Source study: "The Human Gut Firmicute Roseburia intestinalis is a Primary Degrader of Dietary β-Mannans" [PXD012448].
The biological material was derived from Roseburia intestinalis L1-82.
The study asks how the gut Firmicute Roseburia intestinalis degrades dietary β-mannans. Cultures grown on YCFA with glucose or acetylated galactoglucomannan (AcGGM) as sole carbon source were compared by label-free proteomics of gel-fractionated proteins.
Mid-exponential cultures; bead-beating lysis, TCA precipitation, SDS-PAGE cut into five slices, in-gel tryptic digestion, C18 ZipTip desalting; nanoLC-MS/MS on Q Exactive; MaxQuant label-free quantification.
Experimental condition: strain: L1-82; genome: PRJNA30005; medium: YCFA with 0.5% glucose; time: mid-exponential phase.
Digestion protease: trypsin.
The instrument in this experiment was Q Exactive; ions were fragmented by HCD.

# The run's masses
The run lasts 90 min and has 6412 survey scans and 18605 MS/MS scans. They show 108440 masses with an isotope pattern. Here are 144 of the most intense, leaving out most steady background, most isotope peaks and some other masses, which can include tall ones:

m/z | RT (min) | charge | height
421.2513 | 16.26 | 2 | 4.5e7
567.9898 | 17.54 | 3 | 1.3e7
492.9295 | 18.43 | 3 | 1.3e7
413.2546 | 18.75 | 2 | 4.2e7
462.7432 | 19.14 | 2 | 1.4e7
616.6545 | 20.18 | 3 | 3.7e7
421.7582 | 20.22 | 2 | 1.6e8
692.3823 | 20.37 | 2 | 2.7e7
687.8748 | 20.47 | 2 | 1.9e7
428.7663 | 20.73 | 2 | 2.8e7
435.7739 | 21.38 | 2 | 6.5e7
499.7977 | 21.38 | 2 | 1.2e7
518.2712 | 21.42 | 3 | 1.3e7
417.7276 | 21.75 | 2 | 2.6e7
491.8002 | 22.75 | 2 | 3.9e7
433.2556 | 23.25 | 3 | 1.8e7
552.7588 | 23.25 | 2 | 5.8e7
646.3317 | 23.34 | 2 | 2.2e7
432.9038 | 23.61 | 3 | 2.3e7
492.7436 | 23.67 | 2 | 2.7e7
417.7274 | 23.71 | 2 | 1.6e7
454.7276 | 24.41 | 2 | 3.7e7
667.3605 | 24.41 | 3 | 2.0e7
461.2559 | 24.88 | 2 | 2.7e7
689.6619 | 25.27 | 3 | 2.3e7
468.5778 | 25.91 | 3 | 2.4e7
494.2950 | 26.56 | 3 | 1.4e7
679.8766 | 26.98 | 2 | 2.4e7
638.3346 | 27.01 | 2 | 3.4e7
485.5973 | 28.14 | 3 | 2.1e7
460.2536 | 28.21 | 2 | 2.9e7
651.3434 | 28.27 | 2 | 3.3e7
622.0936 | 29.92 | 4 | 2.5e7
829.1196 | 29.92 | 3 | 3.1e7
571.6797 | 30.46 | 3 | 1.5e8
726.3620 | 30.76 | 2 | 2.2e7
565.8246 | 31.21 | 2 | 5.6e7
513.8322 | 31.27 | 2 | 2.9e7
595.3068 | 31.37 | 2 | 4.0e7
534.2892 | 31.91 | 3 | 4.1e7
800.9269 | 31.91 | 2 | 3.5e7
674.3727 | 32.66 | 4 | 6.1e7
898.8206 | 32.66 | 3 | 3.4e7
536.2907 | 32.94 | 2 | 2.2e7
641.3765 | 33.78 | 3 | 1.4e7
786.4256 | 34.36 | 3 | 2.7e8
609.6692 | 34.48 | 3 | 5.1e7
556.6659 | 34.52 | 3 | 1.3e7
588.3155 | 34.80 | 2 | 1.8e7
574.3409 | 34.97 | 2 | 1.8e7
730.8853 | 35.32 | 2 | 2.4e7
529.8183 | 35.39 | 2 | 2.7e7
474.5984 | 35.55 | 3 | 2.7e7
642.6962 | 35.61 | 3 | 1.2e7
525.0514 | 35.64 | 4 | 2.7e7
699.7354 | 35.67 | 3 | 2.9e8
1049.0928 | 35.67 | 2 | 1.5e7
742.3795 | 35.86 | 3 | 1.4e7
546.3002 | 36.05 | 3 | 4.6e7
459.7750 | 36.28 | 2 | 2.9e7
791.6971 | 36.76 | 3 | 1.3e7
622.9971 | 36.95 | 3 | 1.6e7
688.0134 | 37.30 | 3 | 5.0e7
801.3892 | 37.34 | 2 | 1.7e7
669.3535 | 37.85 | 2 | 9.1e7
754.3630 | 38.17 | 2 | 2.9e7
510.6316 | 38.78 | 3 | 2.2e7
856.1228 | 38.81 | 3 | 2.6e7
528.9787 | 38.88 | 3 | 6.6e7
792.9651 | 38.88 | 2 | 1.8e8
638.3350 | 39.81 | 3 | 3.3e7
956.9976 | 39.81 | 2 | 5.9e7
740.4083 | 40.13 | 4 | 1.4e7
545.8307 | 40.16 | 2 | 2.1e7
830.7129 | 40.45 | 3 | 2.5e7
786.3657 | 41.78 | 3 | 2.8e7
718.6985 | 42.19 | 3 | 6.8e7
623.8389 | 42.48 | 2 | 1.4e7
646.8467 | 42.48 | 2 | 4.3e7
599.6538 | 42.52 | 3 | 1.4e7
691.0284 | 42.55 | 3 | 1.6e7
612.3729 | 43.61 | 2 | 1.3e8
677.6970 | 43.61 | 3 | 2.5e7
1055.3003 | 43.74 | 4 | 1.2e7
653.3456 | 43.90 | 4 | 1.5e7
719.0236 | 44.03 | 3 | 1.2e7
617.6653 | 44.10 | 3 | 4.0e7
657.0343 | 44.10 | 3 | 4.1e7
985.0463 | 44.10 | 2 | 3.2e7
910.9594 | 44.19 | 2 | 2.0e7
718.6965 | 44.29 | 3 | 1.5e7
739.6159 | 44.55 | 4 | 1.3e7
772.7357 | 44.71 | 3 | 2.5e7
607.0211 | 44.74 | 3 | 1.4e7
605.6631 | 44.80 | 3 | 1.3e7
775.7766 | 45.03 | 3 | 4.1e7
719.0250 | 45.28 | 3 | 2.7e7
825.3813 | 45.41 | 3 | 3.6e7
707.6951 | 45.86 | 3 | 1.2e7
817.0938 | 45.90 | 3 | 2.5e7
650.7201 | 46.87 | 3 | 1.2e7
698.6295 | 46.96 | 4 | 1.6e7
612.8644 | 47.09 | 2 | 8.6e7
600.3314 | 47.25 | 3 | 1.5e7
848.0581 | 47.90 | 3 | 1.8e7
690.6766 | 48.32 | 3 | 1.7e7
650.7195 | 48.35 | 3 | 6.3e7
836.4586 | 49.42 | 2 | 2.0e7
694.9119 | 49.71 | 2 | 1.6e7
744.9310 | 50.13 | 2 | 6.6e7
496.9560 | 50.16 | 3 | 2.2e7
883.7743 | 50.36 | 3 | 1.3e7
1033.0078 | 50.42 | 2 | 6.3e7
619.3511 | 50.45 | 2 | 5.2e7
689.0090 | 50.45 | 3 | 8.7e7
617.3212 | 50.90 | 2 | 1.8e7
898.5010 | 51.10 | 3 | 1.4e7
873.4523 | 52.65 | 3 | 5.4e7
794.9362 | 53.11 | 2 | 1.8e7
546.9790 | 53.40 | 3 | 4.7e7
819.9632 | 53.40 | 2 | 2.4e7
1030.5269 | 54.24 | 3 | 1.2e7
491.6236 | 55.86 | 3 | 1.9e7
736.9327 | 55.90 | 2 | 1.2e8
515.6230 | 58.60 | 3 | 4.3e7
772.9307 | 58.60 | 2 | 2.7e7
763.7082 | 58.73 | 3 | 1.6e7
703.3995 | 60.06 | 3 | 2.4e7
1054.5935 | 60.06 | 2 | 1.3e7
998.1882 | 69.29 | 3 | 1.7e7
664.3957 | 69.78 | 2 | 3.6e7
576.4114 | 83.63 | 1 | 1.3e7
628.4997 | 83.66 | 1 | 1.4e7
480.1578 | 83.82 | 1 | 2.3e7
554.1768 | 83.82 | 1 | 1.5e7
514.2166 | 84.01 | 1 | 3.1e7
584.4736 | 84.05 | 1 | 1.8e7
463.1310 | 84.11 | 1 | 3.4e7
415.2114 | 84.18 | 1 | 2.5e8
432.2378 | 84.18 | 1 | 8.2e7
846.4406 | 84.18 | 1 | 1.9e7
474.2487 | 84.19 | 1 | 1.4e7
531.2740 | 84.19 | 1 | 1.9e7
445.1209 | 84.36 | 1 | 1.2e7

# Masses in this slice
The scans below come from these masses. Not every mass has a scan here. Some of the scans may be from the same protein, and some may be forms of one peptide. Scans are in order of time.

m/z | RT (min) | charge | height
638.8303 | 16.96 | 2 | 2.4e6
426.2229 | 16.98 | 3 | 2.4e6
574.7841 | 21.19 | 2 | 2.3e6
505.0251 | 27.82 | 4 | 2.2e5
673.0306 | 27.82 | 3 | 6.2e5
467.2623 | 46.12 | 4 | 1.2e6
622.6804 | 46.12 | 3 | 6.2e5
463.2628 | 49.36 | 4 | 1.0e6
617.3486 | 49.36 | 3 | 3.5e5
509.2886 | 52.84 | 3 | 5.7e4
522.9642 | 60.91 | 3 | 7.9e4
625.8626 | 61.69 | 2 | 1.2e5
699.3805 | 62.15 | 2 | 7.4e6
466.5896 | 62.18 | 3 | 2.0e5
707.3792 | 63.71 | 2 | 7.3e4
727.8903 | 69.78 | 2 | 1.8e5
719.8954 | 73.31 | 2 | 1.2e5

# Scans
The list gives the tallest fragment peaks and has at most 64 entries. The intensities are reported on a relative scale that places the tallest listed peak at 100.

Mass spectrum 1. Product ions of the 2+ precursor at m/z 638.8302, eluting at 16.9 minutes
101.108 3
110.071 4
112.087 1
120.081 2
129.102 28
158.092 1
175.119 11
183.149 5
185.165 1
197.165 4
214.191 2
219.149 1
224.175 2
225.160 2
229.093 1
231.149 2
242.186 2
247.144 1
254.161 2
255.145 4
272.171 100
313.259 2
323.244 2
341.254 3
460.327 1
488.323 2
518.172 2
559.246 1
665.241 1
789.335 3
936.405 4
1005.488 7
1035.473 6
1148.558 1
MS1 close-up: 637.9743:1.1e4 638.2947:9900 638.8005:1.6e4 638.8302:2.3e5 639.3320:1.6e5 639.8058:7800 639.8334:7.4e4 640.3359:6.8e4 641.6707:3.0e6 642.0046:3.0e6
Candidate sequences:
1) KIVFTEGDDPR | 0.99
Source protein: Phosphate acetyltransferase (pta, C7GFE6)
Fragment ions: [(272.171, "y2"), (175.119, "y1"), (1005.488, "b9"), (1035.473, "y9"), (936.405, "y8"), (255.145, "y2-NH3"), (101.108, "a1"), (341.254, "b3"), (789.335, "y7"), (224.175, "b2-H2O"), (120.081, "F immonium"), (254.161, "y2-H2O"), (214.191, "a2"), (323.244, "b3-H2O"), (242.186, "b2"), (313.259, "a3"), (225.160, "b2-NH3"), (488.323, "b4"), (1148.558, "y10"), (559.246, "y5"), (460.327, "a4"), (247.144, "VF internal"), (219.149, "VF-CO internal"), (158.092, "y1-NH3"), (112.087, "R-NH3 immonium")]

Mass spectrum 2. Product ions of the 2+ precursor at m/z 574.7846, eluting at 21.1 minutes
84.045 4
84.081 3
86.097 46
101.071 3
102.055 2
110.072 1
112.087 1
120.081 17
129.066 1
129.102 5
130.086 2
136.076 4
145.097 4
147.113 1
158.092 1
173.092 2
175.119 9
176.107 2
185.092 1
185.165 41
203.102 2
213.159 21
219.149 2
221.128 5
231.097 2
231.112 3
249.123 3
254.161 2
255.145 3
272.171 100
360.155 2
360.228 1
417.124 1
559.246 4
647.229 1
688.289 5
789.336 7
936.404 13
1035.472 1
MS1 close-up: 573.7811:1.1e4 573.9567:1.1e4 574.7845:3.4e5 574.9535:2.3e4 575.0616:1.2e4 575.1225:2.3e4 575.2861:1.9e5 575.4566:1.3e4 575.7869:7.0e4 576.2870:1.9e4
Relative to scan 1, the neutral mass is about 128.09 Da lighter. The peaks in common include scan 1's y1, y2, y5, y7, y8 and y9. Shifted by that mass: scan 1's b3 to 213.159 (b2 here), b4 to 360.228 (b3 here).
Candidate sequences:
1) IVFTEGDDPR | 0.99
Source protein: Phosphate acetyltransferase (pta, C7GFE6)
Fragment ions: [(272.171, "y2"), (86.097, "L/I immonium"), (185.165, "a2"), (213.159, "b2"), (120.081, "F immonium"), (936.404, "y8"), (175.119, "y1"), (789.336, "y7"), (221.128, "FT-CO internal"), (688.289, "y6"), (559.246, "y5"), (84.045, "E-H2O immonium"), (249.123, "FT internal"), (255.145, "y2-NH3"), (231.112, "FT-H2O internal"), (102.055, "E immonium"), (231.097, "TE internal"), (203.102, "TE-CO internal"), (254.161, "y2-H2O"), (1035.472, "y9"), (360.228, "b3"), (112.087, "R-NH3 immonium"), (158.092, "y1-NH3"), (417.124, "EGDD internal")]

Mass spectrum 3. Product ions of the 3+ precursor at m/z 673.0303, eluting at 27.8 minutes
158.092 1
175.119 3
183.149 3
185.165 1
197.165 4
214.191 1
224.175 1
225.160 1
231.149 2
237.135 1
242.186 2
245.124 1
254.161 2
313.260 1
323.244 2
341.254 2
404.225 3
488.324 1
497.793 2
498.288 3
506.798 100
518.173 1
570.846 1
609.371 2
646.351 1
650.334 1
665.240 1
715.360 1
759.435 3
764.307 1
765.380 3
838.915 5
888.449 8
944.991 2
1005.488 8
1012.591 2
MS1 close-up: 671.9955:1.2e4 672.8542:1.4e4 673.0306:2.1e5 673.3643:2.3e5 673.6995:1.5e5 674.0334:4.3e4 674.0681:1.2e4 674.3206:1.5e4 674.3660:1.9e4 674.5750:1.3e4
Against scan 1, this peptide measures about 740.42 Da heavier. Recurring here: that scan's b2, b3, b4, b9 and y1. Shifted by that mass: scan 1's y2 to 1012.591 (y9 here).
Candidate sequences:
1) KIVFTEGDDPRILEAASR | 0.99
Source protein: Phosphate acetyltransferase (pta, C7GFE6)
Fragment ions: [(506.798, "y9²⁺"), (1005.488, "b9"), (888.449, "y16²⁺"), (838.915, "y15²⁺"), (175.119, "y1"), (404.225, "y4"), (765.380, "y14²⁺"), (498.288, "y9-NH3²⁺"), (759.435, "y7"), (944.991, "y17²⁺"), (341.254, "b3"), (497.793, "y9-H2O²⁺"), (242.186, "b2"), (323.244, "b3-H2O"), (1012.591, "y9"), (254.161, "PR internal"), (609.371, "PRILE internal"), (214.191, "a2"), (158.092, "y1-NH3"), (225.160, "b2-NH3"), (488.324, "b4"), (646.351, "y6"), (313.260, "a3"), (224.175, "b2-H2O"), (650.334, "y12²⁺"), (245.124, "y2-NH3")]

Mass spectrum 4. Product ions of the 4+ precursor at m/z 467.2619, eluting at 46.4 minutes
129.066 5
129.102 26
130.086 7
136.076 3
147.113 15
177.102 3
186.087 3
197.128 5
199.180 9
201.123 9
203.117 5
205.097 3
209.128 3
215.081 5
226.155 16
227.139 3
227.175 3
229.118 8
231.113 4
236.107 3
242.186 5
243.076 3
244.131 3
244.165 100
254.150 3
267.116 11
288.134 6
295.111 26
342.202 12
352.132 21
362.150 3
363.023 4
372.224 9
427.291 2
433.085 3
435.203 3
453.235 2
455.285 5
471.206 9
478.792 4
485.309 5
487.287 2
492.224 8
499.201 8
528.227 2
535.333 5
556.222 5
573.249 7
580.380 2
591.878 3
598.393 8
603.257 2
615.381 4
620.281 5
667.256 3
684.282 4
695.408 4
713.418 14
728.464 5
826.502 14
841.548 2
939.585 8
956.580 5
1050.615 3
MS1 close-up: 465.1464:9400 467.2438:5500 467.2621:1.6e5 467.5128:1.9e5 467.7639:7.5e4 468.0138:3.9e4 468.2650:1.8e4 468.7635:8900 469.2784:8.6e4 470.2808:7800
Candidate sequences:
1) M[Oxidation]FGFGQLIDILKKDPK | 0.99
Source protein: Phosphate acetyltransferase (pta, C7GFE6)
Fragment ions: [(244.165, "y2"), (129.102, "y1-H2O"), (295.111, "b2"), (352.132, "b3"), (226.155, "y2-H2O"), (147.113, "y1"), (342.202, "LID internal"), (267.116, "a2"), (199.180, "LI-CO internal"), (471.206, "a4"), (372.224, "KKD internal"), (201.123, "ID-CO internal"), (492.224, "b5-CH4SO"), (499.201, "b4"), (229.118, "ID internal"), (130.086, "y1-NH3"), (288.134, "b3-CH4SO"), (620.281, "b6-CH4SO"), (485.309, "LKKD internal"), (242.186, "LK internal"), (728.464, "y6"), (455.285, "LIDI internal"), (556.222, "b5"), (535.333, "y9²⁺"), (956.580, "y8"), (684.282, "b6"), (478.792, "y8²⁺"), (231.113, "b2-CH4SO"), (615.381, "y5"), (177.102, "FG-CO internal"), (186.087, "GQ internal"), (227.175, "LI internal"), (591.878, "y10²⁺"), (244.131, "KD internal"), (435.203, "b4-CH4SO"), (205.097, "FG internal"), (227.139, "y2-NH3"), (667.256, "b6-NH3"), (487.287, "y4"), (528.227, "a5"), (841.548, "y7")]

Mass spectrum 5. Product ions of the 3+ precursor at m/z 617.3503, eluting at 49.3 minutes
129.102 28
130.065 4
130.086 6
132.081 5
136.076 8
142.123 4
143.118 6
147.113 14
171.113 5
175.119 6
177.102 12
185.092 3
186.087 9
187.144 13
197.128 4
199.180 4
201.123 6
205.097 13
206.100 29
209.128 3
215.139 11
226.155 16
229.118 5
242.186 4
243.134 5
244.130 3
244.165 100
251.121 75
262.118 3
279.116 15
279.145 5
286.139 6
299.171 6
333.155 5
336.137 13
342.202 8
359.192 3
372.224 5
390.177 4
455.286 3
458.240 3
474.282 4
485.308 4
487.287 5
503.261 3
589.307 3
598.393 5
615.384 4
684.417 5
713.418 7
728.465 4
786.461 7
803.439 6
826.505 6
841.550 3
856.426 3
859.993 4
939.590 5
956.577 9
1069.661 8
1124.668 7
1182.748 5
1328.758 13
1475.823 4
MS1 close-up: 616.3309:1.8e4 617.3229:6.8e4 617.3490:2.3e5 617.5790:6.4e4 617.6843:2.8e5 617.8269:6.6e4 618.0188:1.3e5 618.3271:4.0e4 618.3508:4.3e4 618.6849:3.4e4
Against scan 4, this peptide measures about 15.99 Da lighter. Recurring here: scan 4's y1, y2, y4, y5, y6, y7 and y8. Moved by the same mass: that scan's b2 to 279.116, b3 to 336.137.
Candidate sequences:
1) MFGFGQLIDILKKDPK | 0.99
Source protein: Phosphate acetyltransferase (pta, C7GFE6)
Fragment ions: [(244.165, "y2"), (251.121, "a2"), (129.102, "y1-H2O"), (226.155, "y2-H2O"), (279.116, "b2"), (147.113, "y1"), (336.137, "b3"), (205.097, "FG internal"), (177.102, "FG-CO internal"), (186.087, "GQ internal"), (956.577, "y8"), (1069.661, "y9"), (342.202, "LID internal"), (786.461, "y14²⁺"), (130.086, "y1-NH3"), (299.171, "GQL internal"), (201.123, "ID-CO internal"), (229.118, "ID internal"), (487.287, "y4"), (1182.748, "y10"), (372.224, "KKD internal"), (684.417, "y12²⁺"), (333.155, "FGQ internal"), (859.993, "y15²⁺"), (615.384, "y5"), (728.465, "y6"), (242.186, "LK internal"), (390.177, "GFGQ internal"), (485.308, "LKKD internal"), (359.192, "y3"), (841.550, "y7"), (455.286, "LIDI internal"), (262.118, "GFG internal"), (244.130, "KD internal")]

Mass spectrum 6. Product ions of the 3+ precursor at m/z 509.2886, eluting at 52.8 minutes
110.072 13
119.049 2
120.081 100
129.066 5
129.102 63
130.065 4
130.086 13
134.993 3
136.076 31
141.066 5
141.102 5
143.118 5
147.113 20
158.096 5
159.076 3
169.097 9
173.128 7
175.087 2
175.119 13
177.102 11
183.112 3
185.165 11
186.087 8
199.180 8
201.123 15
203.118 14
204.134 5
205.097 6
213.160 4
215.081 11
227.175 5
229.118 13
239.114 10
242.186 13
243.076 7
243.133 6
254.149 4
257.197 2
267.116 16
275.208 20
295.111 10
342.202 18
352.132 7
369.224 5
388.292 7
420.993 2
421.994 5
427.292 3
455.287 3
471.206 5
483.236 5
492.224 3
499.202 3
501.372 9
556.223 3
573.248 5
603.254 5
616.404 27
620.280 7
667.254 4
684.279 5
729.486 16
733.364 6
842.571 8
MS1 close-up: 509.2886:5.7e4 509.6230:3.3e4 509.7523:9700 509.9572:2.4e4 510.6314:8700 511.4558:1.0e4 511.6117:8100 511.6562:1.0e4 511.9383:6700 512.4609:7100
Against scan 4, the neutral mass is about 340.17 Da lighter. The peaks in common include that scan's b2, b3, b4, b5, b6 and y1. Shifted by that mass: scan 4's y5 to 275.208 (y2 here), y6 to 388.292 (y3 here), y7 to 501.372 (y4 here), y8 to 616.404 (y5 here).
Candidate sequences:
1) M[Oxidation]FGFGQLIDILKK | 0.99
Source protein: Phosphate acetyltransferase (pta, C7GFE6)
Fragment ions: [(120.081, "F immonium"), (129.102, "y1-H2O"), (616.404, "y5"), (147.113, "y1"), (275.208, "y2"), (342.202, "LID internal"), (729.486, "y6"), (267.116, "a2"), (201.123, "ID-CO internal"), (242.186, "LK internal"), (229.118, "ID internal"), (130.086, "y1-NH3"), (177.102, "FG-CO internal"), (295.111, "b2"), (501.372, "y4"), (842.571, "y7"), (199.180, "LI-CO internal"), (186.087, "GQ internal"), (352.132, "b3"), (620.280, "b6-CH4SO"), (388.292, "y3"), (205.097, "FG internal"), (733.364, "b7-CH4SO"), (684.279, "b6"), (471.206, "a4"), (227.175, "LI internal"), (667.254, "b6-NH3"), (455.287, "LIDI internal"), (499.202, "b4"), (492.224, "b5-CH4SO"), (556.223, "b5"), (257.197, "y2-H2O")]

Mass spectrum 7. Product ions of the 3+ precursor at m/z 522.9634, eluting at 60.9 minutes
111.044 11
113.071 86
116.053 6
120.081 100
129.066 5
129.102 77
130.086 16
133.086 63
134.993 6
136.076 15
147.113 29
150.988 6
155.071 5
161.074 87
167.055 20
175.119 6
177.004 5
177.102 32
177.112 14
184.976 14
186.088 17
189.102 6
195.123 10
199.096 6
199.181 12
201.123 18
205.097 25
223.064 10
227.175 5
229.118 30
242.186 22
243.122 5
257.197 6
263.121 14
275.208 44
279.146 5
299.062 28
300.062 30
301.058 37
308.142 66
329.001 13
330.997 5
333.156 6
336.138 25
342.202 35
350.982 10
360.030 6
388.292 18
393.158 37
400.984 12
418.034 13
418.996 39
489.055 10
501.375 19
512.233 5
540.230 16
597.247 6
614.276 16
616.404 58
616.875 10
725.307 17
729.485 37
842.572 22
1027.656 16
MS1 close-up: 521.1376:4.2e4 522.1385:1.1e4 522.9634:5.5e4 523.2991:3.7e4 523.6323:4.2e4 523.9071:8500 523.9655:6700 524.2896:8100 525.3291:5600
Against scan 6, the neutral mass is about 41.02 Da heavier. Recurring here: scan 6's y1, y2, y3, y4, y5, y6 and y7. Shifted by that mass: scan 6's b2 to 336.138, b3 to 393.158, b4 to 540.230, b5 to 597.247, b6 to 725.307.
Candidate sequences:
1) [Carbamidomethyl]-MFGFGQLIDILKK | 0.70
Source protein: Phosphate acetyltransferase (pta, C7GFE6), if the peptide is right
Fragment ions: [(120.081, "F immonium"), (161.074, "a1"), (129.102, "y1-H2O"), (308.142, "a2"), (616.404, "y5"), (275.208, "y2"), (729.485, "y6"), (393.158, "b3"), (342.202, "LID internal"), (177.102, "FG-CO internal"), (229.118, "ID internal"), (147.113, "y1"), (336.138, "b2"), (205.097, "FG internal"), (842.572, "y7"), (242.186, "LK internal"), (501.375, "y4"), (388.292, "y3"), (201.123, "ID-CO internal"), (725.307, "b6"), (186.088, "GQ internal"), (1027.656, "y9"), (130.086, "y1-NH3"), (540.230, "b4"), (199.181, "LI-CO internal"), (597.247, "b5"), (333.156, "FGQ internal"), (257.197, "y2-H2O"), (512.233, "a4"), (227.175, "LI internal")]

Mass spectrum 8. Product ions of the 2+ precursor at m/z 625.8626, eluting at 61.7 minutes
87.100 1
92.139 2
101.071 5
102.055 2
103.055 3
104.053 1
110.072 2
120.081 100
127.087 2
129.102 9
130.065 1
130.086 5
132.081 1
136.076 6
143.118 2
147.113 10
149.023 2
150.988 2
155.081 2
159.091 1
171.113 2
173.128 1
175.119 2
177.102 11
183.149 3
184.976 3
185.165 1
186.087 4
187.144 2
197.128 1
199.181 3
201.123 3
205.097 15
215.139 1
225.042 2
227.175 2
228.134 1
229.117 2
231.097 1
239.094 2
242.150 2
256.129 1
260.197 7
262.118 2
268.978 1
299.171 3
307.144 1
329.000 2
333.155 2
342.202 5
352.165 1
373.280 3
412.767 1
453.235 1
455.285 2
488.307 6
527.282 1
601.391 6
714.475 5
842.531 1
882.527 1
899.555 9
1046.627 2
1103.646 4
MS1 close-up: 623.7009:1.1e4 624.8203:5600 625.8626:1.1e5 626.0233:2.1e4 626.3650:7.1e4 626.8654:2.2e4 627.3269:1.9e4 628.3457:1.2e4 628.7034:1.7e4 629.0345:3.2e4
Candidate sequences:
1) FGFGQLIDILK | 0.99
Source protein: Phosphate acetyltransferase (pta, C7GFE6)
Fragment ions: [(120.081, "F immonium"), (205.097, "b2"), (177.102, "a2"), (147.113, "y1"), (129.102, "y1-H2O"), (899.555, "y8"), (260.197, "y2"), (601.391, "y5"), (488.307, "y4"), (714.475, "y6"), (130.086, "y1-NH3"), (101.071, "Q immonium"), (342.202, "LID internal"), (1103.646, "y10"), (186.087, "GQ internal"), (199.181, "LI-CO internal"), (201.123, "ID-CO internal"), (299.171, "GQL internal"), (373.280, "y3"), (455.285, "LIDI internal"), (333.155, "FGQ internal"), (1046.627, "y9"), (227.175, "LI internal"), (229.117, "ID internal"), (262.118, "GFG internal"), (242.150, "QL internal"), (842.531, "y7"), (882.527, "y8-NH3"), (352.165, "b3"), (412.767, "y7-H2O²⁺")]

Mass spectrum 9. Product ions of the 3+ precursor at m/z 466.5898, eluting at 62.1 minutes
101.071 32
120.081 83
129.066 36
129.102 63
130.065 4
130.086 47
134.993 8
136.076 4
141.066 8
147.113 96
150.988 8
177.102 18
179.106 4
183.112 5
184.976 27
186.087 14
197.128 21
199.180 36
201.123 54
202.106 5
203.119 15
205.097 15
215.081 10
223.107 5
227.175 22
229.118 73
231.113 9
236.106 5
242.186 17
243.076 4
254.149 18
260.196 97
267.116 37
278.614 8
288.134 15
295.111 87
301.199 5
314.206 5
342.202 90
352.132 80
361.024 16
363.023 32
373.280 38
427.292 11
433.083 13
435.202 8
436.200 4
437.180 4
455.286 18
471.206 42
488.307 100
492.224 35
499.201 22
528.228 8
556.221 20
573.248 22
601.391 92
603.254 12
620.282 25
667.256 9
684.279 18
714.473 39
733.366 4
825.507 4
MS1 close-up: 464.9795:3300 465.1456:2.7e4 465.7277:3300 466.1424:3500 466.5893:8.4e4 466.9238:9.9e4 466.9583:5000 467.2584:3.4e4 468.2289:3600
Against scan 6, the neutral mass is about 128.10 Da lighter. Recurring here: that scan's b2, b3, b4, b5, b6 and y1. Shifted by that mass: that scan's y3 to 260.196 (y2 here), y4 to 373.280 (y3 here), y5 to 488.307 (y4 here), y6 to 601.391 (y5 here), y7 to 714.473 (y6 here).
Candidate sequences:
1) M[Oxidation]FGFGQLIDILK | 0.99
Source protein: Phosphate acetyltransferase (pta, C7GFE6)
Fragment ions: [(488.307, "y4"), (260.196, "y2"), (147.113, "y1"), (601.391, "y5"), (342.202, "LID internal"), (295.111, "b2"), (120.081, "F immonium"), (352.132, "b3"), (229.118, "ID internal"), (129.102, "y1-H2O"), (201.123, "ID-CO internal"), (130.086, "y1-NH3"), (471.206, "a4"), (714.473, "y6"), (373.280, "y3"), (267.116, "a2"), (199.180, "LI-CO internal"), (492.224, "b5-CH4SO"), (101.071, "Q immonium"), (620.282, "b6-CH4SO"), (227.175, "LI internal"), (499.201, "b4"), (556.221, "b5"), (455.286, "LIDI internal"), (177.102, "FG-CO internal"), (684.279, "b6"), (242.186, "y2-H2O"), (288.134, "b3-CH4SO"), (205.097, "FG internal"), (186.087, "GQ internal"), (667.256, "b6-NH3"), (231.113, "b2-CH4SO"), (435.202, "b4-CH4SO"), (528.228, "a5"), (301.199, "y5²⁺"), (825.507, "y7-NH3"), (733.366, "b7-CH4SO")]

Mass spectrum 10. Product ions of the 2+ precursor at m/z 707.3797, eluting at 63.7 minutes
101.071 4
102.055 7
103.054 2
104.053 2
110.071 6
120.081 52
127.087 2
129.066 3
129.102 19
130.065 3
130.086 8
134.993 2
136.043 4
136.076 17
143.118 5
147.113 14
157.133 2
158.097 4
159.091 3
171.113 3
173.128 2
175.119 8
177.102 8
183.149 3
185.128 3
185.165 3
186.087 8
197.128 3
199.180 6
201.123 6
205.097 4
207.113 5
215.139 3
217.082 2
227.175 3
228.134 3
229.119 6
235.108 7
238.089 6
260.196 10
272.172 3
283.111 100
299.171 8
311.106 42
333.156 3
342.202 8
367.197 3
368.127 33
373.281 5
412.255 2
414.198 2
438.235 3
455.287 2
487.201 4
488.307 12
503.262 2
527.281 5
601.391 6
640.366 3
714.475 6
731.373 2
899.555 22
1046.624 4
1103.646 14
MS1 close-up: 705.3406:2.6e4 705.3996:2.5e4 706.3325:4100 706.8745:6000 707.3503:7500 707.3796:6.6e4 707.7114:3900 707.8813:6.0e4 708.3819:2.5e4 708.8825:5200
Compared with scan 9, this peptide measures about 16.00 Da heavier. Shared peaks include that scan's y1, y2, y3, y4, y5 and y6. Moved by the same mass: scan 9's b2 to 311.106, b3 to 368.127.
Candidate sequences:
1) M[Dioxidation]FGFGQLIDILK | 0.85
Source protein: Phosphate acetyltransferase (pta, C7GFE6)
Fragment ions: [(283.111, "a2"), (120.081, "F immonium"), (311.106, "b2"), (368.127, "b3"), (899.555, "y8"), (129.102, "y1-H2O"), (1103.646, "y10"), (147.113, "y1"), (488.307, "y4"), (260.196, "y2"), (177.102, "FG-CO internal"), (342.202, "LID internal"), (299.171, "GQL internal"), (186.087, "GQ internal"), (130.086, "y1-NH3"), (201.123, "ID-CO internal"), (229.119, "ID internal"), (601.391, "y5"), (199.180, "LI-CO internal"), (714.475, "y6"), (373.281, "y3"), (136.043, "a1"), (101.071, "Q immonium"), (205.097, "FG internal"), (1046.624, "y9"), (227.175, "LI internal"), (333.156, "FGQ internal"), (455.287, "LIDI internal"), (104.053, "M immonium"), (412.255, "GQLI internal")]

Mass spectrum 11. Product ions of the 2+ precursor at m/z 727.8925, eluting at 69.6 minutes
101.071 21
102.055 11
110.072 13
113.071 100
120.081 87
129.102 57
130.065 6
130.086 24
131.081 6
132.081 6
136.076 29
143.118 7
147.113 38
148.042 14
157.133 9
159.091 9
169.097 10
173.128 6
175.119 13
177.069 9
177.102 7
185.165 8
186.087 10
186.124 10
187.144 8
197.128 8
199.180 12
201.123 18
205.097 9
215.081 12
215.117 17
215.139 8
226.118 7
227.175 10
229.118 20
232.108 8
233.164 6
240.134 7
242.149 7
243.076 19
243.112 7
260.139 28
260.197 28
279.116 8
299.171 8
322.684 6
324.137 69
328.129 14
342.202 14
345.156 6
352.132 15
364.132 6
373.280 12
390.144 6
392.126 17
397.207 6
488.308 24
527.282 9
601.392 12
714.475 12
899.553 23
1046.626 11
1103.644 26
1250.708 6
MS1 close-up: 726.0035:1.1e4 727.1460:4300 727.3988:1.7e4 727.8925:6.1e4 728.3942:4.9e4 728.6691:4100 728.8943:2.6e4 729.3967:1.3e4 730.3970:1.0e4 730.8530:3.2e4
Relative to scan 9, this peptide measures about 57.02 Da heavier. Recurring here: that scan's y1, y2, y3, y4, y5 and y6. Shifted by that mass: scan 9's b2 to 352.132.
Candidate sequences:
1) [Carbamidomethyl]-M[Oxidation]FGFGQLIDILK | 0.90
Source protein: Phosphate acetyltransferase (pta, C7GFE6)
Fragment ions: [(120.081, "F immonium"), (324.137, "a2"), (129.102, "y1-H2O"), (147.113, "y1"), (260.197, "y2"), (1103.644, "y10"), (130.086, "y1-NH3"), (488.308, "y4"), (899.553, "y8"), (101.071, "Q immonium"), (352.132, "b2"), (342.202, "LID internal"), (601.392, "y5"), (714.475, "y6"), (373.280, "y3"), (1046.626, "y9"), (177.069, "a1"), (299.171, "GQL internal"), (1250.708, "y11"), (345.156, "b3-CH4SO")]

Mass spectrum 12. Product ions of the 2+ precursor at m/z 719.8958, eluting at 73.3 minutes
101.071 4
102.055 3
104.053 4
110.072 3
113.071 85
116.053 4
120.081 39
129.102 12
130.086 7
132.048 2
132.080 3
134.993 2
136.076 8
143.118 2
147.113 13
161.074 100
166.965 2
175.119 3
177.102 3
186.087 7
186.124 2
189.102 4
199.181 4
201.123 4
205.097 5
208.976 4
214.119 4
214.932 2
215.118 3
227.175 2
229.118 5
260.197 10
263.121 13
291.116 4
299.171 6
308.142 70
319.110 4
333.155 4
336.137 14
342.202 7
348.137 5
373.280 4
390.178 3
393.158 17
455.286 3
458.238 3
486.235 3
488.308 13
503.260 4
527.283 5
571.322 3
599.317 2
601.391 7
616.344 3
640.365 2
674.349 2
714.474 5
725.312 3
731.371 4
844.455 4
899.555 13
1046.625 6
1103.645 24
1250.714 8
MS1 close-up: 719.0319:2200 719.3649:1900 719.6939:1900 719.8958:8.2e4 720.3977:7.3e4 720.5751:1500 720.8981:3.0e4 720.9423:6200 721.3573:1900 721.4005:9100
Relative to scan 11, this peptide measures about 15.99 Da lighter. Shared peaks include scan 11's y3, y4, y5, y6, y8, y9, y10 and y11. Moved by the same mass: that scan's b2 to 336.137.
Candidate sequences:
1) [Carbamidomethyl]-MFGFGQLIDILK | 0.80
2) M[Carbamidomethyl]FGFGQLIDILK | 0.10
Source protein: Phosphate acetyltransferase (pta, C7GFE6)
Fragment ions, assuming the first: [(161.074, "a1"), (308.142, "a2"), (120.081, "F immonium"), (1103.645, "y10"), (393.158, "b3"), (336.137, "b2"), (488.308, "y4"), (147.113, "y1"), (899.555, "y8"), (129.102, "y1-H2O"), (260.197, "y2"), (1250.714, "y11"), (130.086, "y1-NH3"), (186.087, "GQ internal"), (342.202, "LID internal"), (601.391, "y5"), (1046.625, "y9"), (299.171, "GQL internal"), (229.118, "ID internal"), (205.097, "FG internal"), (714.474, "y6"), (201.123, "ID-CO internal"), (104.053, "M immonium"), (199.181, "LI-CO internal"), (373.280, "y3"), (333.155, "FGQ internal"), (101.071, "Q immonium"), (177.102, "FG-CO internal"), (390.178, "GFGQ internal"), (725.312, "b6"), (455.286, "LIDI internal"), (227.175, "LI internal")]

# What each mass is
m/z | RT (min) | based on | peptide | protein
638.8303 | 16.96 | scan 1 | KIVFTEGDDPR | pta
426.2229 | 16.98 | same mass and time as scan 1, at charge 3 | KIVFTEGDDPR | pta
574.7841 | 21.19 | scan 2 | IVFTEGDDPR | pta
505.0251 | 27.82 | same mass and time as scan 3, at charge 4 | KIVFTEGDDPRILEAASR | pta
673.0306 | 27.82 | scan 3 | KIVFTEGDDPRILEAASR | pta
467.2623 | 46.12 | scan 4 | M[Oxidation]FGFGQLIDILKKDPK | pta
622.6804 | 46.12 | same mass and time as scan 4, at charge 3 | M[Oxidation]FGFGQLIDILKKDPK | pta
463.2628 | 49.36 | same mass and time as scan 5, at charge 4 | MFGFGQLIDILKKDPK | pta
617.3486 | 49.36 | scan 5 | MFGFGQLIDILKKDPK | pta
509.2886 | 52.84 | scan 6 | M[Oxidation]FGFGQLIDILKK | pta
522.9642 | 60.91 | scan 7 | [Carbamidomethyl]-MFGFGQLIDILKK (uncertain) | pta, if the peptide is right
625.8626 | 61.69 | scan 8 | FGFGQLIDILK | pta
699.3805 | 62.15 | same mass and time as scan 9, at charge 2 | M[Oxidation]FGFGQLIDILK | pta
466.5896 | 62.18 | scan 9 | M[Oxidation]FGFGQLIDILK | pta
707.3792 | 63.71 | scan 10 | M[Dioxidation]FGFGQLIDILK | pta
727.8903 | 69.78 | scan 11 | [Carbamidomethyl]-M[Oxidation]FGFGQLIDILK | pta
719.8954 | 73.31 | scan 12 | [Carbamidomethyl]-MFGFGQLIDILK (site uncertain) | pta

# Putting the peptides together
- Scans 1, 2, 3, 4, 5, 6, 8, 9, 10, 11 and 12: 7 peptides of Phosphate acetyltransferase (pta, C7GFE6). These scans cover residues 20-53 of its 346 residues. Scan 7 may belong here too.